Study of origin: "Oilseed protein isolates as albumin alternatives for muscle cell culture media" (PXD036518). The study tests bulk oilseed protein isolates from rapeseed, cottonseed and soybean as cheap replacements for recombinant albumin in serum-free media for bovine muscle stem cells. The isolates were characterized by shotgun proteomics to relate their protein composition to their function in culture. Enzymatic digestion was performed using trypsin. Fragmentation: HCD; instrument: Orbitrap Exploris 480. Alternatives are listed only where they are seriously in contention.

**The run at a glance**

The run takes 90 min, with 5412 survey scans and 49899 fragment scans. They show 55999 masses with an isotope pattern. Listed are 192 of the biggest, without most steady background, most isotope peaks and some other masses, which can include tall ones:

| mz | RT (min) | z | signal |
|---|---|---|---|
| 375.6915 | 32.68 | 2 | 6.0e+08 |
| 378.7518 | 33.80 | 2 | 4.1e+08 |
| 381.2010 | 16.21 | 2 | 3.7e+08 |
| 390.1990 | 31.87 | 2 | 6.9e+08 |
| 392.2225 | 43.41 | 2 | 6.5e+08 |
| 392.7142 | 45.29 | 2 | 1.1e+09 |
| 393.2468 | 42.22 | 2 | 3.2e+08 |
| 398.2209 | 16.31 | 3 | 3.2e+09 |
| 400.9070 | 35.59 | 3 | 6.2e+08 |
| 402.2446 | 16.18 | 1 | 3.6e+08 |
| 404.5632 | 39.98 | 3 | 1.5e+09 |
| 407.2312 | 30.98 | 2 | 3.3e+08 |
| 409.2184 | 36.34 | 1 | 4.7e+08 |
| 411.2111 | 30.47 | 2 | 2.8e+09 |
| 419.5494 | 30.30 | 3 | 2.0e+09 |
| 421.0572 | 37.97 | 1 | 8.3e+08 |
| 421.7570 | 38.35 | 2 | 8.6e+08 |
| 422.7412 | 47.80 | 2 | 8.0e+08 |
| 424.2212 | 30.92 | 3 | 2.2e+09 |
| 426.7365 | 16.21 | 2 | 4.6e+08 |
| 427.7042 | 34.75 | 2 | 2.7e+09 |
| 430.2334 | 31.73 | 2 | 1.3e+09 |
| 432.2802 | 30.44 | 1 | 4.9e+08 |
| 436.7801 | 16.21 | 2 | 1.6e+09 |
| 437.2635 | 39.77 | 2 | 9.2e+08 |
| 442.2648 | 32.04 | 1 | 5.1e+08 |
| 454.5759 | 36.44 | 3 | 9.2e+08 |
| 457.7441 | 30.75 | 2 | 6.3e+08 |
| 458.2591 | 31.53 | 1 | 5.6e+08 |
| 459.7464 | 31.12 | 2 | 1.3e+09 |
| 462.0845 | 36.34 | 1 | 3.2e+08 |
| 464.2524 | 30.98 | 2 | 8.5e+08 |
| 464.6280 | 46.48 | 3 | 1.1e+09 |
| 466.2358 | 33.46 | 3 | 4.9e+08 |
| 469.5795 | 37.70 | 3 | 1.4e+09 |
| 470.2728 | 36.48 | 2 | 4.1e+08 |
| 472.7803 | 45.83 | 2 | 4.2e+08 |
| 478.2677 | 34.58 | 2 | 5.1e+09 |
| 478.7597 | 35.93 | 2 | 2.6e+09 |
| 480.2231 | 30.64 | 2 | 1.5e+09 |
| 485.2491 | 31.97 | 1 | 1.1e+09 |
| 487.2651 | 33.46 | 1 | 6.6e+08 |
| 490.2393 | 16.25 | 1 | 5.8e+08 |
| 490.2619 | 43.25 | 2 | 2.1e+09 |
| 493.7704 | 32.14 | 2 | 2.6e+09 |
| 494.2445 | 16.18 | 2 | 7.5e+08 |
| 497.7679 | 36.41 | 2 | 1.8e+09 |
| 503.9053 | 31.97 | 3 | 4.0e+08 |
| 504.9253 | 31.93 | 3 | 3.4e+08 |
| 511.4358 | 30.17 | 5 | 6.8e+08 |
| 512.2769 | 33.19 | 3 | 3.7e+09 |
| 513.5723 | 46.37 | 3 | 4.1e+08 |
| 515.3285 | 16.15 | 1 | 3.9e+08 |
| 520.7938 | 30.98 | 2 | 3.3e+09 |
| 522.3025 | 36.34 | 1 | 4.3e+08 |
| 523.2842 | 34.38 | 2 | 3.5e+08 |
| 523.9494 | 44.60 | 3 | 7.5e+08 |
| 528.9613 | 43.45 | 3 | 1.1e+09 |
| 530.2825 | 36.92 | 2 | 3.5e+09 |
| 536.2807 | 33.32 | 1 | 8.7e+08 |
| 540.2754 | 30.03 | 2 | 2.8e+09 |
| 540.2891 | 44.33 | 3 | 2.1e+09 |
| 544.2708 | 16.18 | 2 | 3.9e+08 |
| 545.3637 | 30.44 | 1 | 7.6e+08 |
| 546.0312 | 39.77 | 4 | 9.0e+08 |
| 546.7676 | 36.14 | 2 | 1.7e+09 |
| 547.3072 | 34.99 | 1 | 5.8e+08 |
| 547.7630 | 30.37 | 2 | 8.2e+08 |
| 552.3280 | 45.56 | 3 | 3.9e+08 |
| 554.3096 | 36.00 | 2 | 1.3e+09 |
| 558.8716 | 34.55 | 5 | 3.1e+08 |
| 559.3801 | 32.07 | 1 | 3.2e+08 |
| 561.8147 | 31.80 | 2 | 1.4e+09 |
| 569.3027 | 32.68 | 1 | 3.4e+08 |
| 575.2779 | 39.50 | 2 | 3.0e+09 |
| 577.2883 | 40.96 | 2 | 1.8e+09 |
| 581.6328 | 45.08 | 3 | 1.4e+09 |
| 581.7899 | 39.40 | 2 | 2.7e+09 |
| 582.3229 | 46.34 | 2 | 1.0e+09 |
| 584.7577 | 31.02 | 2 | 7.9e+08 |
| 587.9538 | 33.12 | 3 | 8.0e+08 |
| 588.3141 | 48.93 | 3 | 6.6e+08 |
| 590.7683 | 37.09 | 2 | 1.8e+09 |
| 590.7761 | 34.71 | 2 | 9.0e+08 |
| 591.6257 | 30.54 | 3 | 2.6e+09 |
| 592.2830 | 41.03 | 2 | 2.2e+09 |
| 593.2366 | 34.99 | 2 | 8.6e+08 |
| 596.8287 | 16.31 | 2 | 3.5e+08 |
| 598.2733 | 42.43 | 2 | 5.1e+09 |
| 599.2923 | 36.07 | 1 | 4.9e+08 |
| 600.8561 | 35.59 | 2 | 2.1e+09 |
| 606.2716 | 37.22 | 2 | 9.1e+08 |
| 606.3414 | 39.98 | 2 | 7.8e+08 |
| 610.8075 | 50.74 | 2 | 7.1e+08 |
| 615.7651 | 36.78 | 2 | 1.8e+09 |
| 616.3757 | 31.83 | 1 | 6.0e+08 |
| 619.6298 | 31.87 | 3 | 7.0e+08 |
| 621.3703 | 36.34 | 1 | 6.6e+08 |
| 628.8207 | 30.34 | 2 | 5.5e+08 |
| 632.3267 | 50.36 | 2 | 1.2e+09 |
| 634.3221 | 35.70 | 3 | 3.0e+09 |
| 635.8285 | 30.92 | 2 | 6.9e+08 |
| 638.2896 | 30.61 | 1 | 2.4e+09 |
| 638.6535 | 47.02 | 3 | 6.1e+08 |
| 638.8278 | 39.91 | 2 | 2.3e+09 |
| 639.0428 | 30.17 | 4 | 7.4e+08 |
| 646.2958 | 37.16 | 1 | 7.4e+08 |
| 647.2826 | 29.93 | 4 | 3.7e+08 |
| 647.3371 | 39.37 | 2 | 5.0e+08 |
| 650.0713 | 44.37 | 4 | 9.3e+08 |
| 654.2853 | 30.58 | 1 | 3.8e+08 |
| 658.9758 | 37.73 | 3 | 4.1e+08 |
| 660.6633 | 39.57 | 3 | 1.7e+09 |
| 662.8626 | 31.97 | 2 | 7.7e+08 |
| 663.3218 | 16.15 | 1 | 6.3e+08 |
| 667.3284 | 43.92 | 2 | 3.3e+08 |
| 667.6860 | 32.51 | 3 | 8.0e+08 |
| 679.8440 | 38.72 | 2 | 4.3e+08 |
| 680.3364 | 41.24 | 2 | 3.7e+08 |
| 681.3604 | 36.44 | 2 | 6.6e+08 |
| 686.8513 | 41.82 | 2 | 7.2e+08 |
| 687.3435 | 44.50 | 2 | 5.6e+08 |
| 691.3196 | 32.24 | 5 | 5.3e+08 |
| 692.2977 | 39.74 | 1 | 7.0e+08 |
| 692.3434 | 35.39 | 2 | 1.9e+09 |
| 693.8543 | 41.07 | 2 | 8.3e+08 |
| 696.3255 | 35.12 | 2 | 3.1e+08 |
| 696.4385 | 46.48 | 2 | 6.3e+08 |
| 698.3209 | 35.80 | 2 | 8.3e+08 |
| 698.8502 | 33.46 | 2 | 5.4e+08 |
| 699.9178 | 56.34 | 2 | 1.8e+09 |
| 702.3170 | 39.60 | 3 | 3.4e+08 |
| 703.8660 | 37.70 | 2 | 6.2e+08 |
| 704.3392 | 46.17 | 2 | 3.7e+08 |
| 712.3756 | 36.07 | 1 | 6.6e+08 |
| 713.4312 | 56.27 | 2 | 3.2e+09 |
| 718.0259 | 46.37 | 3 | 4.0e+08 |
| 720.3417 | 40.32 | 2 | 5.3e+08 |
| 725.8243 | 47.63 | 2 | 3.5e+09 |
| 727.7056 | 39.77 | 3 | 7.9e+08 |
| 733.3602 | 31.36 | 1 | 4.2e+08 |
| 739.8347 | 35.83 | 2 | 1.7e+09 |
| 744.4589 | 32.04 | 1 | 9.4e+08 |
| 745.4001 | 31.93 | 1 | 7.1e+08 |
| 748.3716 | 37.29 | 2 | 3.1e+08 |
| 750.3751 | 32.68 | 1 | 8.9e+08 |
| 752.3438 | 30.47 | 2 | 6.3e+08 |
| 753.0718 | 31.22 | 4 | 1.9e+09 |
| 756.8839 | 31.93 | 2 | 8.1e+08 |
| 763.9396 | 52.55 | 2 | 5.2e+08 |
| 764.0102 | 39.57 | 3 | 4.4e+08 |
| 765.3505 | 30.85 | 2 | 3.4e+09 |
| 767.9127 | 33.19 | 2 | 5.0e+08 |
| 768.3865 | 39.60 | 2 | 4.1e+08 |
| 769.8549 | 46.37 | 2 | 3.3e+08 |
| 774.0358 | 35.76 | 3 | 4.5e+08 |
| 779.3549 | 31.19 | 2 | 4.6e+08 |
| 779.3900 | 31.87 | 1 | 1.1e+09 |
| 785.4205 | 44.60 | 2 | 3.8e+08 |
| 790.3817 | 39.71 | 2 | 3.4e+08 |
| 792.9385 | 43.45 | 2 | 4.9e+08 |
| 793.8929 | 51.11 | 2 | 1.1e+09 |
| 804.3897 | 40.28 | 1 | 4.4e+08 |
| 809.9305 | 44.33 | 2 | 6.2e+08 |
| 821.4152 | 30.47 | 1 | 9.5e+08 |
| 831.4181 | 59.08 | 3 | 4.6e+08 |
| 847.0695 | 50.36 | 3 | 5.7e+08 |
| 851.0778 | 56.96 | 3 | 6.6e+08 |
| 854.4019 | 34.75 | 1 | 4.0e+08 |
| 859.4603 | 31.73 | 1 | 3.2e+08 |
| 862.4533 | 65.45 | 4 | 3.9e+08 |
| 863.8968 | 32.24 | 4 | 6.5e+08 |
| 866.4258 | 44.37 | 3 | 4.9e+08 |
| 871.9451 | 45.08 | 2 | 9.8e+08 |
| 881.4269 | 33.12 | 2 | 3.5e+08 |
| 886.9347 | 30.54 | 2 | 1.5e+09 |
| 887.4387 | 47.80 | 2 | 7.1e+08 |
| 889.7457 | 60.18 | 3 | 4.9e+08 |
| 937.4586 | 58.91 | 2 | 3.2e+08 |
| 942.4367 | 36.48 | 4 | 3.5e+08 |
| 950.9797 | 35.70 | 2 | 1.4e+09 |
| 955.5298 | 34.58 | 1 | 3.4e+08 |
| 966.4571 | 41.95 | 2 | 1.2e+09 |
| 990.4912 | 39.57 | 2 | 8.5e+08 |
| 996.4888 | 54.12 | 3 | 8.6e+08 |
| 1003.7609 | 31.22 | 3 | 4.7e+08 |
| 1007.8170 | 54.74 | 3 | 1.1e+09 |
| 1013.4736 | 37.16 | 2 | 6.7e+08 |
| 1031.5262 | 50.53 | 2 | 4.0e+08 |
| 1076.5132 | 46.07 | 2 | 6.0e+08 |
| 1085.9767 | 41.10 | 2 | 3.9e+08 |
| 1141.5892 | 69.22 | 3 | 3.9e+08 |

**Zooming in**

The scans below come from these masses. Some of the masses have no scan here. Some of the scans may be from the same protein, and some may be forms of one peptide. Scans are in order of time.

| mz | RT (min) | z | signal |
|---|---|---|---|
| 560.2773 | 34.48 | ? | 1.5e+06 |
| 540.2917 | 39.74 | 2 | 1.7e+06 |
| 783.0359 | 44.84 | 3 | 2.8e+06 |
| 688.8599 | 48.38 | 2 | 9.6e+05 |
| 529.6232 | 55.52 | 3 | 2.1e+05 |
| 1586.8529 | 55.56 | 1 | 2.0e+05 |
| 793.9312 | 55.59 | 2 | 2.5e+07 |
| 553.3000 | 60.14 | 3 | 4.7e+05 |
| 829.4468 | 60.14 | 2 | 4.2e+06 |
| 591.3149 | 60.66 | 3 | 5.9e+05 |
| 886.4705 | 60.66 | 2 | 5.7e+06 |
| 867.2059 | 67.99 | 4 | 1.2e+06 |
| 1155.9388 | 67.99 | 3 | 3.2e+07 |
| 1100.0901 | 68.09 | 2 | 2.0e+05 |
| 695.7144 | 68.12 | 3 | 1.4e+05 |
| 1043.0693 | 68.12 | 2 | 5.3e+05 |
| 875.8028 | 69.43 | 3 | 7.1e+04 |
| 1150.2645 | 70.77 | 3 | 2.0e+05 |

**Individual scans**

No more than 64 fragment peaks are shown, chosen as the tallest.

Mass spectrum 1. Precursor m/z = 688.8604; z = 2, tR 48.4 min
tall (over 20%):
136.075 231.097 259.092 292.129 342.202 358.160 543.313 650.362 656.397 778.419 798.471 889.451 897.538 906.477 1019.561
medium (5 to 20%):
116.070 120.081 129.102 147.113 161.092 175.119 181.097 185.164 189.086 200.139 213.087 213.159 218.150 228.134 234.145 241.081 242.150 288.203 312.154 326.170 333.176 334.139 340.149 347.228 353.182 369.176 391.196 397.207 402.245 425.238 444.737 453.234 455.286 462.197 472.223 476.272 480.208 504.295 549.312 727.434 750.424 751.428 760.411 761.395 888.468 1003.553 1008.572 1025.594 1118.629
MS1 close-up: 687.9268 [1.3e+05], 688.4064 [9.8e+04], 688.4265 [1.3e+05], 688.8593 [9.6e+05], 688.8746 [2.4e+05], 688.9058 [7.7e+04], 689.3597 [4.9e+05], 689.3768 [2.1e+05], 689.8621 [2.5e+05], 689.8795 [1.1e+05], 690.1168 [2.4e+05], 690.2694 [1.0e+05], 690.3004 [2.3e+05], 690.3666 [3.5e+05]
Annotated peaks: 175.119 = y1 +R; 288.203 = y2 +L; 402.245 = y3 +N; 549.312 = y4 +F; 650.362 = y5 +T; 778.419 = y6 +Q; 906.477 = y7 +Q; 1019.561 = y8 +I; 1118.629 = y9 +V; 259.092 = b2 +EE; 358.160 = b3 +V; 760.411 = y6-H2O; 761.395 = y6-NH3; 888.468 = y7-H2O; 889.451 = y7-NH3; 444.737 = y7-H2O^2; 241.081 = b2-H2O; 340.149 = b3-H2O; 453.234 = b4-H2O; 231.097 = a2; 185.164 = internal VI-CO; 200.139 = internal NL-CO; 213.159 = internal VI; 228.134 = internal NL; 242.150 = internal IQ; 342.202 = internal EVI; 120.081 = immonium F
Call: EEVIQQTFNLR, probability 99%

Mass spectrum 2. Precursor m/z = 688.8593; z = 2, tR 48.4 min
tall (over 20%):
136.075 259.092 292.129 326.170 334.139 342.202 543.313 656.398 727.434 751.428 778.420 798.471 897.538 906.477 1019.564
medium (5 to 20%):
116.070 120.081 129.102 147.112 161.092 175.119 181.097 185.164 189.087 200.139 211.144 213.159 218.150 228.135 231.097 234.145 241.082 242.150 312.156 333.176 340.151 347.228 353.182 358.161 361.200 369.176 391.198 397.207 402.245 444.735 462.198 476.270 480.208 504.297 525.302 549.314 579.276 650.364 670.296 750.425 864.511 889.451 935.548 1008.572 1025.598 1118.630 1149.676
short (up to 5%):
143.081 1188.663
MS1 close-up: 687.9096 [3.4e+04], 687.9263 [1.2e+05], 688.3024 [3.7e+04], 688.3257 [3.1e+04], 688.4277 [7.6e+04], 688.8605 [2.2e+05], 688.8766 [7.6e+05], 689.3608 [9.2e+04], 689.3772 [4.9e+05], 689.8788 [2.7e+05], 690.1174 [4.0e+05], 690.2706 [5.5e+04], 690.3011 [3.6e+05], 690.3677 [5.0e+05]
Same precursor as scan 1 and at about the same time. Shared peaks include scan 1's y1, y3, y4, y5, y6, y7, y8 and y9.
Annotated peaks: 175.119 = y1 +R; 402.245 = y3 +NL; 549.314 = y4 +F; 650.364 = y5 +T; 778.420 = y6 +Q; 906.477 = y7 +Q; 1019.564 = y8 +I; 1118.630 = y9 +V; 259.092 = b2 +EE; 358.161 = b3 +V; 889.451 = y7-NH3; 444.735 = y7-H2O^2; 241.082 = b2-H2O; 340.151 = b3-H2O; 231.097 = a2; 342.202 = internal EVI; 120.081 = immonium F
Call: EEVIQQTFNLR, probability 99%

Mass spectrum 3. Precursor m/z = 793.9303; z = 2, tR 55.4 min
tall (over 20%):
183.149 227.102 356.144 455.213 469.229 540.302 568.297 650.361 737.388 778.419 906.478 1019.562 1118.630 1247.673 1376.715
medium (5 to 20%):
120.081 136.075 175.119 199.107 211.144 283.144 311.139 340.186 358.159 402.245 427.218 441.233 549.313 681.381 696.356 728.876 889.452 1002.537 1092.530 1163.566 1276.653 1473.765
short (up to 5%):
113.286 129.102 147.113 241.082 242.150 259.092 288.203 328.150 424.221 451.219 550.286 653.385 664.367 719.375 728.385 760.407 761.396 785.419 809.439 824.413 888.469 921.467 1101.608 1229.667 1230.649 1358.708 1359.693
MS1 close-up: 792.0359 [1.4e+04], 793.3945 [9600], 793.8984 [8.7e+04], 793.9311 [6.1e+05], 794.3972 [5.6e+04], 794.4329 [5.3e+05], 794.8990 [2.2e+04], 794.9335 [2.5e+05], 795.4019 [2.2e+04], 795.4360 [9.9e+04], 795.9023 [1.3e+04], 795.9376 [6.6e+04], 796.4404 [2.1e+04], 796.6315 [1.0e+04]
Relative to scan 1, the neutral mass is about 210.14 Da heavier. Shared peaks include scan 1's y2, y3, y4, y5, y6, y7, y8 and y9. Moved by the same mass: scan 1's b2 to 469.229 (b4 here), b3 to 568.297 (b5 here).
Annotated peaks: 175.119 = y1 +R; 288.203 = y2 +L; 402.245 = y3 +N; 549.313 = y4 +F; 650.361 = y5 +T; 778.419 = y6 +Q; 906.478 = y7 +Q; 1019.562 = y8 +I; 1118.630 = y9 +V; 1247.673 = y10 +E; 1376.715 = y11 +E; 1473.765 = y12 +P; 737.388 = y12^2; 211.144 = b2 +LP; 340.186 = b3 +E; 469.229 = b4 +E; 568.297 = b5 +V; 681.381 = b6 +I; 809.439 = b7 +Q; 760.407 = y6-H2O; 761.396 = y6-NH3; 888.469 = y7-H2O; 889.452 = y7-NH3; 1002.537 = y8-NH3; 1101.608 = y9-NH3; 1229.667 = y10-H2O; 1230.649 = y10-NH3; 1358.708 = y11-H2O; 1359.693 = y11-NH3; 728.385 = y12-H2O^2; 728.876 = y12-NH3^2; 451.219 = b4-H2O; 550.286 = b5-H2O; 183.149 = a2; 441.233 = a4; 540.302 = a5; 653.385 = a6; 785.419 = prec-NH3^2; 199.107 = internal PE-CO; 227.102 = internal PE; 241.082 = internal EE-H2O; 242.150 = internal IQ; 259.092 = internal EE; 356.144 = internal PEE; 358.159 = internal EEV; 455.213 = internal PEEV; 696.356 = internal PEEVIQ; 120.081 = immonium F
Call: LPEEVIQQTFNLR, probability 99%

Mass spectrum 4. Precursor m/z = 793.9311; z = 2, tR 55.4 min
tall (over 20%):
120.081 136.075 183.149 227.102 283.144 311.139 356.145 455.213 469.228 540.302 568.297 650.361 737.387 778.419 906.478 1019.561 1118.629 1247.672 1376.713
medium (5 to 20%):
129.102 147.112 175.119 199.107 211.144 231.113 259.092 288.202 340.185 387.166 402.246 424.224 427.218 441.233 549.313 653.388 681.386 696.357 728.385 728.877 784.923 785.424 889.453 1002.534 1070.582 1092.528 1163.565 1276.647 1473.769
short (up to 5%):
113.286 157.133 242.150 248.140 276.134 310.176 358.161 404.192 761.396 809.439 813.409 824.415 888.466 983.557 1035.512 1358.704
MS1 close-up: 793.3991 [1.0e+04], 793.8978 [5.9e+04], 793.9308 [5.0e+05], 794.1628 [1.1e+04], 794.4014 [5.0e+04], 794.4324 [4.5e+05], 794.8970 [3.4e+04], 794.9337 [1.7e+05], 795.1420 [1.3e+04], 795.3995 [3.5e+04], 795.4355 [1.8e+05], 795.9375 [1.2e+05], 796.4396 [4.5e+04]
Same precursor as scan 3 and at about the same time. The peaks in common include scan 3's y6, y7, y8, y9, y10, y11, y12 and y12^2.
Annotated peaks: 175.119 = y1 +R; 288.202 = y2 +L; 402.246 = y3 +N; 549.313 = y4 +F; 650.361 = y5 +T; 778.419 = y6 +Q; 906.478 = y7 +Q; 1019.561 = y8 +I; 1118.629 = y9 +V; 1247.672 = y10 +E; 1376.713 = y11 +E; 1473.769 = y12 +P; 737.387 = y12^2; 211.144 = b2 +LP; 340.185 = b3 +E; 469.228 = b4 +E; 568.297 = b5 +V; 681.386 = b6 +I; 809.439 = b7 +Q; 761.396 = y6-NH3; 888.466 = y7-H2O; 889.453 = y7-NH3; 1002.534 = y8-NH3; 1358.704 = y11-H2O; 728.385 = y12-H2O^2; 728.877 = y12-NH3^2; 183.149 = a2; 441.233 = a4; 540.302 = a5; 653.388 = a6; 784.923 = prec-H2O^2; 199.107 = internal PE-CO; 227.102 = internal PE; 242.150 = internal IQ; 259.092 = internal EE; 356.145 = internal PEE; 358.161 = internal EEV; 455.213 = internal PEEV; 696.357 = internal PEEVIQ; 120.081 = immonium F; 785.424 = prec-H2O^2 M+1
Call: LPEEVIQQTFNLR, probability 99%

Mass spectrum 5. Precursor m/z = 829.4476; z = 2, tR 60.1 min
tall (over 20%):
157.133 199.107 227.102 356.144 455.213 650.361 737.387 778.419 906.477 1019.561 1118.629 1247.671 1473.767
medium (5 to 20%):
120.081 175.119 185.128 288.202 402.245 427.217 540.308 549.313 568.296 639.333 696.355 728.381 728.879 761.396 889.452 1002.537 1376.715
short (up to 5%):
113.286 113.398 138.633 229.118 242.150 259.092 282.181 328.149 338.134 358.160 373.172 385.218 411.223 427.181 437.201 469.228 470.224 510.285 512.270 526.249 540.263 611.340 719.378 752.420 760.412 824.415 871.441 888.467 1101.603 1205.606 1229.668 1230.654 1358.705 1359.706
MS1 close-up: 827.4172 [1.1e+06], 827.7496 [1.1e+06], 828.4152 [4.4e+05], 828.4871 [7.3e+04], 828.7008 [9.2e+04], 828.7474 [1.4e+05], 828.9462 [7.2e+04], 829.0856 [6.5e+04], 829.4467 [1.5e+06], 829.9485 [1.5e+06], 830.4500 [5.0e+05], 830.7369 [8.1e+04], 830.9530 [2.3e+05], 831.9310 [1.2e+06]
Relative to scan 4, this peptide measures about 71.03 Da heavier. Recurring here: that scan's y6, y7, y8, y9, y10, y11, y12 and y12^2. Moved by the same mass: that scan's b2 to 282.181 (b3 here), b3 to 411.223 (b4 here), b4 to 540.263 (b5 here), b5 to 639.333 (b6 here), b6 to 752.420 (b7 here).
Annotated peaks: 175.119 = y1 +R; 288.202 = y2 +L; 402.245 = y3 +N; 549.313 = y4 +F; 650.361 = y5 +T; 778.419 = y6 +Q; 906.477 = y7 +Q; 1019.561 = y8 +I; 510.285 = y8^2; 1118.629 = y9 +V; 1247.671 = y10 +E; 1376.715 = y11 +E; 1473.767 = y12 +P; 737.387 = y12^2; 185.128 = b2 +AL; 282.181 = b3 +P; 411.223 = b4 +E; 540.263 = b5 +E; 639.333 = b6 +V; 752.420 = b7 +I; 385.218 = y3-NH3; 760.412 = y6-H2O; 761.396 = y6-NH3; 888.467 = y7-H2O; 889.452 = y7-NH3; 1002.537 = y8-NH3; 1101.603 = y9-NH3; 1229.668 = y10-H2O; 1230.654 = y10-NH3; 1358.705 = y11-H2O; 728.381 = y12-H2O^2; 728.879 = y12-NH3^2; 157.133 = a2; 512.270 = a5; 611.340 = a6; 199.107 = internal PE-CO; 227.102 = internal PE; 229.118 = internal EV; 242.150 = internal IQ; 259.092 = internal EE; 338.134 = internal PEE-H2O; 356.144 = internal PEE; 358.160 = internal EEV; 455.213 = internal PEEV; 469.228 = internal LPEE; 568.296 = internal PEEVI; 696.355 = internal PEEVIQ; 120.081 = immonium F; 1359.706 = y11-H2O M+1
Call: ALPEEVIQQTFNLR, probability 99%

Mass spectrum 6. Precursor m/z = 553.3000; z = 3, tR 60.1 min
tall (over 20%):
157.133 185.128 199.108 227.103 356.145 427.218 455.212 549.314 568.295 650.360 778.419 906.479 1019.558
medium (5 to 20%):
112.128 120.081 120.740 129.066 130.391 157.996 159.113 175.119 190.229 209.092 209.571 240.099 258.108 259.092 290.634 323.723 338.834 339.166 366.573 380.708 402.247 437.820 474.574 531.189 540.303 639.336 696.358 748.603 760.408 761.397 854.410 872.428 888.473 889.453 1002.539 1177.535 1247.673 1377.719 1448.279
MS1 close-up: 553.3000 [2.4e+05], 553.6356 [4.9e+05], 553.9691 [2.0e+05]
The same neutral mass as scan 5, at another charge and at about the same time. The peaks in common include scan 5's y1, y3, y4, y5, y6, y7, y8 and y10.
Annotated peaks: 175.119 = y1 +R; 402.247 = y3 +NL; 549.314 = y4 +F; 650.360 = y5 +T; 778.419 = y6 +Q; 906.479 = y7 +Q; 1019.558 = y8 +I; 1247.673 = y10 +EV; 185.128 = b2 +AL; 639.336 = b6; 760.408 = y6-H2O; 761.397 = y6-NH3; 380.708 = y6-H2O^2; 888.473 = y7-H2O; 889.453 = y7-NH3; 1002.539 = y8-NH3; 157.133 = a2; 199.108 = internal PE-CO; 209.092 = internal PE-H2O; 227.103 = internal PE; 259.092 = internal EE; 356.145 = internal PEE; 455.212 = internal PEEV; 568.295 = internal PEEVI; 696.358 = internal PEEVIQ; 120.081 = immonium F
Call: ALPEEVIQQTFNLR, probability 99%

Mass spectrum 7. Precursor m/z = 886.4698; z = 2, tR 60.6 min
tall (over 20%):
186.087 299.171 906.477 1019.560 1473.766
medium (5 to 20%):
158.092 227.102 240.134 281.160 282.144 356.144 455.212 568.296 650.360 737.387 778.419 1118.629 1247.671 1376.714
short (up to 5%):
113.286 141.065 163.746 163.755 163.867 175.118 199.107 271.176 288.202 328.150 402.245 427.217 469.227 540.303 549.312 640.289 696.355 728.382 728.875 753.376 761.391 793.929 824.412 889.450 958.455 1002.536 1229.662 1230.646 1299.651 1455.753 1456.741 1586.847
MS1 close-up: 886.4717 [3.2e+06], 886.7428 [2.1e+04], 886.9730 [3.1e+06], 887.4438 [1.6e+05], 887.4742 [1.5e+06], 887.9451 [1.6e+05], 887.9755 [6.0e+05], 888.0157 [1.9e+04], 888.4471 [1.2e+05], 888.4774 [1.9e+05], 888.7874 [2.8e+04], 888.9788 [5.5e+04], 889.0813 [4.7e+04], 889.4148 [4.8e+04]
Relative to scan 5, the neutral mass is about 114.04 Da heavier. The peaks in common include that scan's y6, y7, y8, y9, y10, y11, y12 and y12^2. Moved by the same mass: scan 5's b2 to 299.171 (b3 here), b6 to 753.376 (b7 here).
Annotated peaks: 175.118 = y1 +R; 288.202 = y2 +L; 402.245 = y3 +N; 549.312 = y4 +F; 650.360 = y5 +T; 778.419 = y6 +Q; 906.477 = y7 +Q; 1019.560 = y8 +I; 1118.629 = y9 +V; 1247.671 = y10 +E; 1376.714 = y11 +E; 1473.766 = y12 +P; 737.387 = y12^2; 1586.847 = y13 +L; 793.929 = y13^2; 186.087 = b2 +NA; 299.171 = b3 +L; 753.376 = b7; 761.391 = y6-NH3; 889.450 = y7-NH3; 1002.536 = y8-NH3; 1229.662 = y10-H2O; 1230.646 = y10-NH3; 1455.753 = y12-H2O; 1456.741 = y12-NH3; 728.382 = y12-H2O^2; 728.875 = y12-NH3^2; 281.160 = b3-H2O; 282.144 = b3-NH3; 158.092 = a2; 271.176 = a3; 199.107 = internal PE-CO; 227.102 = internal PE; 356.144 = internal PEE; 455.212 = internal PEEV; 469.227 = internal LPEE; 568.296 = internal PEEVI; 696.355 = internal PEEVIQ
Call: NALPEEVIQQTFNLR, probability 99%

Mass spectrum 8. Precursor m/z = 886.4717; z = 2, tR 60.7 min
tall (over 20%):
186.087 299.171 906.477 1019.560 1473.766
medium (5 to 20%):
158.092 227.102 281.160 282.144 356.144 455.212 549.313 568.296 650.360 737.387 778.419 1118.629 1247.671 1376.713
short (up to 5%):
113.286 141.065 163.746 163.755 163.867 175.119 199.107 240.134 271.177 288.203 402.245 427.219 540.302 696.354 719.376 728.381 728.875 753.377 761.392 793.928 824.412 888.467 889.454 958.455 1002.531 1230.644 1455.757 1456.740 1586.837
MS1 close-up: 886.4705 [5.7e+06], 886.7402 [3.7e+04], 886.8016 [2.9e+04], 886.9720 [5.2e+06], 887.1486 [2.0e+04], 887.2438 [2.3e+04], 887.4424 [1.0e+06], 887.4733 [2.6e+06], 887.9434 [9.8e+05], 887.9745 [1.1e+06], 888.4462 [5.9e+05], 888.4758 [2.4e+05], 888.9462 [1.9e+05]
Same precursor as scan 7 and at about the same time. The peaks in common include that scan's y8, y9, y10, y11, y12, y12^2, y13 and y13^2.
Annotated peaks: 175.119 = y1 +R; 288.203 = y2 +L; 402.245 = y3 +N; 549.313 = y4 +F; 650.360 = y5 +T; 778.419 = y6 +Q; 906.477 = y7 +Q; 1019.560 = y8 +I; 1118.629 = y9 +V; 1247.671 = y10 +E; 1376.713 = y11 +E; 1473.766 = y12 +P; 737.387 = y12^2; 1586.837 = y13 +L; 793.928 = y13^2; 186.087 = b2 +NA; 299.171 = b3 +L; 753.377 = b7; 761.392 = y6-NH3; 888.467 = y7-H2O; 889.454 = y7-NH3; 1002.531 = y8-NH3; 1230.644 = y10-NH3; 1455.757 = y12-H2O; 1456.740 = y12-NH3; 728.381 = y12-H2O^2; 728.875 = y12-NH3^2; 281.160 = b3-H2O; 282.144 = b3-NH3; 158.092 = a2; 271.177 = a3; 199.107 = internal PE-CO; 227.102 = internal PE; 356.144 = internal PEE; 455.212 = internal PEEV; 568.296 = internal PEEVI; 696.354 = internal PEEVIQ
Call: NALPEEVIQQTFNLR, probability 99%

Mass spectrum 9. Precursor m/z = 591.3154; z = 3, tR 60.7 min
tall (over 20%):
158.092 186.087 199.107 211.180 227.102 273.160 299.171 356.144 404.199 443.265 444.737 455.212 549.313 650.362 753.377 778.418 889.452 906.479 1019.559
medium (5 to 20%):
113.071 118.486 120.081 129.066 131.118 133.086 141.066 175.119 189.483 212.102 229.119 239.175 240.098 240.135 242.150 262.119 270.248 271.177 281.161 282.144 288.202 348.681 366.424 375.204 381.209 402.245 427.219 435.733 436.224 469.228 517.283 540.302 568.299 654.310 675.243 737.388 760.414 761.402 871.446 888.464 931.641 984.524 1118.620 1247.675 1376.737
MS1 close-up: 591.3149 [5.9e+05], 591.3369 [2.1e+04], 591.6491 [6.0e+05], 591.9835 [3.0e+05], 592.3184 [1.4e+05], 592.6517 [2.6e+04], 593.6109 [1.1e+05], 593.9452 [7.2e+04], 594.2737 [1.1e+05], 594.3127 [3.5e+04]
Same neutral mass as scan 7, at another charge and at about the same time. Shared peaks include that scan's y4, y5, y6, y7, y8, y9, y10 and y12^2.
Annotated peaks: 175.119 = y1 +R; 288.202 = y2 +L; 402.245 = y3 +N; 549.313 = y4 +F; 650.362 = y5 +T; 778.418 = y6 +Q; 906.479 = y7 +Q; 1019.559 = y8 +I; 1118.620 = y9 +V; 1247.675 = y10 +E; 737.388 = y12^2 +PE; 186.087 = b2 +NA; 299.171 = b3 +L; 654.310 = b6 +PEE; 753.377 = b7 +V; 760.414 = y6-H2O; 888.464 = y7-H2O; 889.452 = y7-NH3; 444.737 = y7-H2O^2; 281.161 = b3-H2O; 282.144 = b3-NH3; 158.092 = a2; 271.177 = a3; 199.107 = internal PE-CO; 227.102 = internal PE; 229.119 = internal EV; 242.150 = internal IQ; 262.119 = internal FN; 356.144 = internal PEE; 375.204 = internal FNL; 455.212 = internal PEEV; 469.228 = internal LPEE; 568.299 = internal PEEVI; 120.081 = immonium F
Call: NALPEEVIQQTFNLR, probability 99%

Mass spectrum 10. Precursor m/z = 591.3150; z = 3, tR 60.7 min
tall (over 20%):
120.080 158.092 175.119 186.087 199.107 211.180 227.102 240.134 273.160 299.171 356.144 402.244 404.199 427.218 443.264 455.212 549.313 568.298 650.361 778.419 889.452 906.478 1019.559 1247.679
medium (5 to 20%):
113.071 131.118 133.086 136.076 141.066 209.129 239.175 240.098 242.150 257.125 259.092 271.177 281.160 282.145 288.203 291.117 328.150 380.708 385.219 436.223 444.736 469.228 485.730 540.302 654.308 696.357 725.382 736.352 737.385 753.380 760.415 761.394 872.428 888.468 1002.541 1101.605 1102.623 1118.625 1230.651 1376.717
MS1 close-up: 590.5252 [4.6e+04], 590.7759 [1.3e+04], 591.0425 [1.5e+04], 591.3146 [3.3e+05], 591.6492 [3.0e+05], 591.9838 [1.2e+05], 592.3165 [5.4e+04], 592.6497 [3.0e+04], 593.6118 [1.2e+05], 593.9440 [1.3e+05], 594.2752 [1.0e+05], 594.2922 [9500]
Same precursor as scan 9 and at about the same time. Recurring here: scan 9's y4, y5, y6, y7, y8, y9, y10 and y12^2.
Annotated peaks: 175.119 = y1 +R; 288.203 = y2 +L; 402.244 = y3 +N; 549.313 = y4 +F; 650.361 = y5 +T; 778.419 = y6 +Q; 906.478 = y7 +Q; 1019.559 = y8 +I; 1118.625 = y9 +V; 1247.679 = y10 +E; 1376.717 = y11 +E; 737.385 = y12^2 +P; 186.087 = b2 +NA; 299.171 = b3 +L; 654.308 = b6 +PEE; 753.380 = b7 +V; 385.219 = y3-NH3; 760.415 = y6-H2O; 761.394 = y6-NH3; 380.708 = y6-H2O^2; 888.468 = y7-H2O; 889.452 = y7-NH3; 444.736 = y7-H2O^2; 1002.541 = y8-NH3; 1101.605 = y9-NH3; 1230.651 = y10-NH3; 281.160 = b3-H2O; 282.145 = b3-NH3; 736.352 = b7-NH3; 158.092 = a2; 271.177 = a3; 725.382 = a7; 199.107 = internal PE-CO; 227.102 = internal PE; 242.150 = internal IQ; 257.125 = internal QQ; 259.092 = internal EE; 356.144 = internal PEE; 455.212 = internal PEEV; 469.228 = internal LPEE; 568.298 = internal PEEVI; 696.357 = internal PEEVIQ; 120.080 = immonium F
Call: NALPEEVIQQTFNLR, probability 99%

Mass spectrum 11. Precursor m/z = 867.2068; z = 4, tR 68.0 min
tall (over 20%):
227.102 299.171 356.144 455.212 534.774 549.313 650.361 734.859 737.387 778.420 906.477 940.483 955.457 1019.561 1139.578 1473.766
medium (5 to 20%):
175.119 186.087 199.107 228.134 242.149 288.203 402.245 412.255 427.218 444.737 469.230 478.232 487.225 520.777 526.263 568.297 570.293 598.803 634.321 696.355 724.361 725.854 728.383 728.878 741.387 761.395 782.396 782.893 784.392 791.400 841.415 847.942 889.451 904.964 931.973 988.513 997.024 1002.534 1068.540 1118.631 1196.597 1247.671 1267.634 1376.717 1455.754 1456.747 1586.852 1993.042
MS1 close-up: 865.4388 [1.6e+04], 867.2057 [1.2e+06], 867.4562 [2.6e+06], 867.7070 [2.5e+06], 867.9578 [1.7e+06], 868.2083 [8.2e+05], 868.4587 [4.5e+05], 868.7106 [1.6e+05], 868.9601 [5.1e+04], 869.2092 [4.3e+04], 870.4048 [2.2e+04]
Against scan 8, this peptide measures about 1693.87 Da heavier. Recurring here: scan 8's y7, y8, y9, y10, y11, y12, y12^2 and y13. Moved by the same mass: scan 8's b3 to 1993.042 (b20 here).
Annotated peaks: 175.119 = y1 +R; 288.203 = y2 +L; 402.245 = y3 +N; 549.313 = y4 +F; 650.361 = y5 +T; 778.420 = y6 +Q; 906.477 = y7 +Q; 1019.561 = y8 +I; 1118.631 = y9 +V; 1247.671 = y10 +E; 1376.717 = y11 +E; 1473.766 = y12 +P; 737.387 = y12^2; 1586.852 = y13 +L; 487.225 = b4; 784.392 = b7 +PSI; 841.415 = b8 +G; 955.457 = b9 +N; 478.232 = b9^2; 1068.540 = b10 +L; 534.774 = b10^2; 1139.578 = b11 +A; 570.293 = b11^2; 1196.597 = b12 +G; 598.803 = b12^2; 1267.634 = b13 +A; 634.321 = b13^2; 734.859 = b15^2 +NS; 791.400 = b16^2 +L; 847.942 = b17^2 +L; 904.964 = b18^2 +N; 940.483 = b19^2 +A; 1993.042 = b20 +L; 997.024 = b20^2; 761.395 = y6-NH3; 889.451 = y7-NH3; 444.737 = y7-H2O^2; 1002.534 = y8-NH3; 1455.754 = y12-H2O; 1456.747 = y12-NH3; 728.383 = y12-H2O^2; 728.878 = y12-NH3^2; 469.230 = b9-H2O^2; 526.263 = b10-NH3^2; 725.854 = b15-H2O^2; 782.396 = b16-H2O^2; 782.893 = b16-NH3^2; 931.973 = b19-NH3^2; 988.513 = b20-NH3^2; 186.087 = internal AN; 199.107 = internal PE-CO; 227.102 = internal PE; 228.134 = internal NL; 242.149 = internal IQ; 299.171 = internal NLA; 356.144 = internal PEE; 412.255 = internal LLNA; 455.212 = internal PEEV; 568.297 = internal PEEVI; 696.355 = internal PEEVIQ
Call: TNDRPSIGNLAGANSLLNALPEEVIQQTFNLR, probability 99%

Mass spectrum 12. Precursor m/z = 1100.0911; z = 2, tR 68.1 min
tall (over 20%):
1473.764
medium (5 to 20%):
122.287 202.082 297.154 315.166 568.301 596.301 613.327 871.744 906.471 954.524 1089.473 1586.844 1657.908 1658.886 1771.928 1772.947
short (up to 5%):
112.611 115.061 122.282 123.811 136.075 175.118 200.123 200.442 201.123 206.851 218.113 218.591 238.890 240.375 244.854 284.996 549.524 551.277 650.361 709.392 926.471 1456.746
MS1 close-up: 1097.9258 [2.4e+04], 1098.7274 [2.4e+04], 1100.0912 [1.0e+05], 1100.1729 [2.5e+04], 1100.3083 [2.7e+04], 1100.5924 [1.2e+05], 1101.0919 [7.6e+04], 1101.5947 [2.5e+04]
Relative to scan 8, the neutral mass is about 427.24 Da heavier. Shared peaks include scan 8's y1, y5, y7, y12 and y13. Moved by the same mass: scan 8's b2 to 613.327 (b6 here).
Annotated peaks: 175.118 = y1 +R; 650.361 = y5; 906.471 = y7 +QQ; 1473.764 = y12; 1586.844 = y13 +L; 1771.928 = y15 +NA; 202.082 = b2 +NS; 315.166 = b3 +L; 613.327 = b6 +LNA; 1456.746 = y12-NH3; 297.154 = b3-H2O; 596.301 = b6-NH3; 709.392 = b7-NH3; 201.123 = internal SL
Call: NSLLNALPEEVIQQTFNLR, probability 99%

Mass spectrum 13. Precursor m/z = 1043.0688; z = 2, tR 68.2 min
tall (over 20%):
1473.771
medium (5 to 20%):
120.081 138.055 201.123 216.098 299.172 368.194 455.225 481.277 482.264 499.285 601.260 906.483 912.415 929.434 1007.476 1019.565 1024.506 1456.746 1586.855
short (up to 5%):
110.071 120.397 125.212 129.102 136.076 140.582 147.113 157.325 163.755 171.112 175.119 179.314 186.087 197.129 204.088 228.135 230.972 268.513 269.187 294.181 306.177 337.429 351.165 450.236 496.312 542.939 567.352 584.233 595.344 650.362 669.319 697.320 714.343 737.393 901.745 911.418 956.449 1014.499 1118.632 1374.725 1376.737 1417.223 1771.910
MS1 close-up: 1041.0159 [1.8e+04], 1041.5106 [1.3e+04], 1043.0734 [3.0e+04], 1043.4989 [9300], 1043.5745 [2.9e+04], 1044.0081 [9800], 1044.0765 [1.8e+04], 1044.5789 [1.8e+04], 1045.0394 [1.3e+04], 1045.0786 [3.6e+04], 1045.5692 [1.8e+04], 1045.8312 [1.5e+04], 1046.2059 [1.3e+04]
Against scan 12, this peptide measures about 114.04 Da lighter. The peaks in common include scan 12's y1, y5, y7, y12 and y13. Shifted by that mass: that scan's b3 to 201.123 (b2 here), b6 to 499.285 (b5 here).
Annotated peaks: 175.119 = y1 +R; 650.362 = y5; 906.483 = y7 +QQ; 1019.565 = y8 +I; 1118.632 = y9 +V; 1473.771 = y12 +PEE; 737.393 = y12^2; 1586.855 = y13 +L; 201.123 = b2 +SL; 499.285 = b5 +LNA; 1456.746 = y12-NH3; 481.277 = b5-H2O; 482.264 = b5-NH3; 595.344 = b6-NH3; 186.087 = internal NA; 228.135 = internal LN; 299.172 = internal LNA; 120.081 = immonium F
Call: SLLNALPEEVIQQTFNLR, probability 99%

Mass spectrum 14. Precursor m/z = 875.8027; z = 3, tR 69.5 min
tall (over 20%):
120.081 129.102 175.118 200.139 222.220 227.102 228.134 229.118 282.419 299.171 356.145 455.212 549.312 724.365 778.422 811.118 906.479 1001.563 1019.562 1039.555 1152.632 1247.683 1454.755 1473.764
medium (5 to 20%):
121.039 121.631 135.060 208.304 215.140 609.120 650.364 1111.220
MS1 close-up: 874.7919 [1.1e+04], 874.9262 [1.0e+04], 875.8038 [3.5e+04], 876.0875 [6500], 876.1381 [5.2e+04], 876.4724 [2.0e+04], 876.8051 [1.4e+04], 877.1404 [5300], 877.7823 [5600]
Compared with scan 12, the neutral mass is about 426.22 Da heavier. The peaks in common include that scan's y1, y5, y7 and y12. Moved by the same mass: scan 12's b6 to 1039.555 (b11 here).
Annotated peaks: 175.118 = y1 +R; 549.312 = y4 +FNL; 650.364 = y5 +T; 778.422 = y6 +Q; 906.479 = y7 +Q; 1019.562 = y8 +I; 1247.683 = y10 +EV; 1473.764 = y12 +PE; 228.134 = b2 +NL; 299.171 = b3 +A; 1039.555 = b11; 1152.632 = b12 +L; 1001.563 = y8-H2O; 724.365 = b8-NH3; 200.139 = a2; 227.102 = internal PE; 229.118 = internal EV; 356.145 = internal PEE; 455.212 = internal PEEV; 120.081 = immonium F
Call: NLAGANSLLNALPEEVIQQTFNLR, probability 90%

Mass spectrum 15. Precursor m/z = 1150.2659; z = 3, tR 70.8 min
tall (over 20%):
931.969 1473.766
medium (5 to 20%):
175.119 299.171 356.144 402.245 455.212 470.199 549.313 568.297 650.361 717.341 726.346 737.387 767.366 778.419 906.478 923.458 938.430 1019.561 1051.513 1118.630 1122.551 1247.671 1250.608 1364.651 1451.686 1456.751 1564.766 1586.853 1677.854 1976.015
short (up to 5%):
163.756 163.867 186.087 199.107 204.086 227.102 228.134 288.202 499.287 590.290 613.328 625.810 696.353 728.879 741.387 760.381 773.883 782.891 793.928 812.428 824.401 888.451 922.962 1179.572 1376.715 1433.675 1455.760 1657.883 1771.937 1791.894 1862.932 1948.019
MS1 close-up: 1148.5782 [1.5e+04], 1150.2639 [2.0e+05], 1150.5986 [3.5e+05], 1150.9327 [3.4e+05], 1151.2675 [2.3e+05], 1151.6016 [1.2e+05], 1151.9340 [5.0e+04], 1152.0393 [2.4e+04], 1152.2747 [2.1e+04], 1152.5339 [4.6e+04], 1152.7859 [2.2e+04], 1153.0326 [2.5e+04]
Compared with scan 11, the neutral mass is about 17.02 Da lighter. Recurring here: scan 11's y7, y8, y9, y10, y11, y12, y12^2 and y13. Shifted by that mass: scan 11's b4 to 470.199, b7 to 767.366, b9 to 938.430, b10 to 1051.513, b11 to 1122.551.
Annotated peaks: 175.119 = y1 +R; 288.202 = y2 +L; 402.245 = y3 +N; 549.313 = y4 +F; 650.361 = y5 +T; 778.419 = y6 +Q; 906.478 = y7 +Q; 1019.561 = y8 +I; 1118.630 = y9 +V; 1247.671 = y10 +E; 1376.715 = y11 +E; 1473.766 = y12 +P; 737.387 = y12^2; 1586.853 = y13 +L; 793.928 = y13^2; 1657.883 = y14 +A; 1771.937 = y15 +N; 470.199 = b4; 767.366 = b7 +PSI; 938.430 = b9 +GN; 1051.513 = b10 +L; 1122.551 = b11 +A; 1179.572 = b12 +G; 590.290 = b12^2; 1250.608 = b13 +A; 625.810 = b13^2; 1364.651 = b14 +N; 1451.686 = b15 +S; 726.346 = b15^2; 1564.766 = b16 +L; 782.891 = b16^2; 1677.854 = b17 +L; 1791.894 = b18 +N; 1862.932 = b19 +A; 931.969 = b19^2; 1976.015 = b20 +L; 1455.760 = y12-H2O; 1456.751 = y12-NH3; 728.879 = y12-NH3^2; 1433.675 = b15-H2O; 717.341 = b15-H2O^2; 773.883 = b16-H2O^2; 922.962 = b19-H2O^2; 923.458 = b19-NH3^2; 1948.019 = a20; 186.087 = internal AN; 199.107 = internal PE-CO; 227.102 = internal PE; 228.134 = internal NL; 299.171 = internal NLA; 356.144 = internal PEE; 455.212 = internal PEEV; 568.297 = internal PEEVI; 696.353 = internal PEEVIQ
Call: TN[Ammonia-loss]DRPSIGNLAGANSLLNALPEEVIQQTFNLR, probability 70%

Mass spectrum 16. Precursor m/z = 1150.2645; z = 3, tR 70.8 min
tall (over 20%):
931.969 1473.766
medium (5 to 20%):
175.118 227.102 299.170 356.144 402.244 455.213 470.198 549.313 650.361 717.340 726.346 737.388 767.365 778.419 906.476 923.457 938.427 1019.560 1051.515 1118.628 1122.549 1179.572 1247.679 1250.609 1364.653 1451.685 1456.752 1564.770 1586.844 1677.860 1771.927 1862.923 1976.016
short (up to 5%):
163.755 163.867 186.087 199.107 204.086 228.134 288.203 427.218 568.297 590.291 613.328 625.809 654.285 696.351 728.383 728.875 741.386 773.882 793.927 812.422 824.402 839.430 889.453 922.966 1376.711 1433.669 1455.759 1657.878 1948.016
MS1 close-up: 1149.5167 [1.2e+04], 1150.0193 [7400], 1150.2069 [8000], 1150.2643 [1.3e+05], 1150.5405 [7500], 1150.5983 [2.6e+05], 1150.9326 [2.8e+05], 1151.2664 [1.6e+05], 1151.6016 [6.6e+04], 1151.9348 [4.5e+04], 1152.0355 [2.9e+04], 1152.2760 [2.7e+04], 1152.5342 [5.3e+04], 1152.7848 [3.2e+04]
Relative to scan 11, the neutral mass is about 17.03 Da lighter. The peaks in common include scan 11's y7, y8, y9, y10, y11, y12, y12^2 and y13. Moved by the same mass: that scan's b4 to 470.198, b7 to 767.365, b9 to 938.427, b10 to 1051.515, b11 to 1122.549.
Annotated peaks: 175.118 = y1 +R; 288.203 = y2 +L; 402.244 = y3 +N; 549.313 = y4 +F; 650.361 = y5 +T; 778.419 = y6 +Q; 906.476 = y7 +Q; 1019.560 = y8 +I; 1118.628 = y9 +V; 1247.679 = y10 +E; 1376.711 = y11 +E; 1473.766 = y12 +P; 737.388 = y12^2; 1586.844 = y13 +L; 793.927 = y13^2; 1657.878 = y14 +A; 1771.927 = y15 +N; 470.198 = b4; 654.285 = b6 +PS; 767.365 = b7 +I; 938.427 = b9 +GN; 1051.515 = b10 +L; 1122.549 = b11 +A; 1179.572 = b12 +G; 590.291 = b12^2; 1250.609 = b13 +A; 625.809 = b13^2; 1364.653 = b14 +N; 1451.685 = b15 +S; 726.346 = b15^2; 1564.770 = b16 +L; 1677.860 = b17 +L; 839.430 = b17^2; 1862.923 = b19 +NA; 931.969 = b19^2; 1976.016 = b20 +L; 889.453 = y7-NH3; 1455.759 = y12-H2O; 1456.752 = y12-NH3; 728.383 = y12-H2O^2; 728.875 = y12-NH3^2; 1433.669 = b15-H2O; 717.340 = b15-H2O^2; 773.882 = b16-H2O^2; 922.966 = b19-H2O^2; 923.457 = b19-NH3^2; 1948.016 = a20; 186.087 = internal AN; 199.107 = internal PE-CO; 227.102 = internal PE; 228.134 = internal NL; 299.170 = internal NLA; 356.144 = internal PEE; 455.213 = internal PEEV; 568.297 = internal PEEVI; 696.351 = internal PEEVIQ
Call: TN[Ammonia-loss]DRPSIGNLAGANSLLNALPEEVIQQTFNLR, probability 70%

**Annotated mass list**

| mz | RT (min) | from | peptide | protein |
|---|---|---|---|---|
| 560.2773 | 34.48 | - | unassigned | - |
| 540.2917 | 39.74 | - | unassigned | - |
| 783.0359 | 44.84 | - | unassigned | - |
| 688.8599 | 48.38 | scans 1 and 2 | EEVIQQTFNLR | GY3 |
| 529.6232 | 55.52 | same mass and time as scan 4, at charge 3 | LPEEVIQQTFNLR | GY3 |
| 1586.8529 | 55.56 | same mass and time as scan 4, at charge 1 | LPEEVIQQTFNLR | GY3 |
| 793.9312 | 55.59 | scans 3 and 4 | LPEEVIQQTFNLR | GY3 |
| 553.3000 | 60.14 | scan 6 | ALPEEVIQQTFNLR | GY3 |
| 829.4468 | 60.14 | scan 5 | ALPEEVIQQTFNLR | GY3 |
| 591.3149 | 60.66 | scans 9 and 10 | NALPEEVIQQTFNLR | GY3 |
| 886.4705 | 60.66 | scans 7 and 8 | NALPEEVIQQTFNLR | GY3 |
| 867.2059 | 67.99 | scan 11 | TNDRPSIGNLAGANSLLNALPEEVIQQTFNLR | GY3 |
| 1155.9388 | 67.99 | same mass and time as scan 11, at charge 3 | TNDRPSIGNLAGANSLLNALPEEVIQQTFNLR | GY3 |
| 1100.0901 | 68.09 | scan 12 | NSLLNALPEEVIQQTFNLR | GY3 |
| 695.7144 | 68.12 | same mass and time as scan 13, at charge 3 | SLLNALPEEVIQQTFNLR | GY3 |
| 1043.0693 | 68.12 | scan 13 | SLLNALPEEVIQQTFNLR | GY3 |
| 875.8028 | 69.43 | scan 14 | NLAGANSLLNALPEEVIQQTFNLR | GY3 |
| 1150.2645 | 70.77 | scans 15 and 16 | TN[Ammonia-loss]DRPSIGNLAGANSLLNALPEEVIQQTFNLR (uncertain) | GY3, if the peptide is right |

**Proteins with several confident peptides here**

- Scans 1, 2, 3, 4, 5, 6, 7, 8, 9, 10, 11, 12, 13 and 14: 8 peptides of Glycinin G3 (GY3, P11828). These scans cover residues 422-453 of its 481 residues. Scans 15 and 16 may belong here too.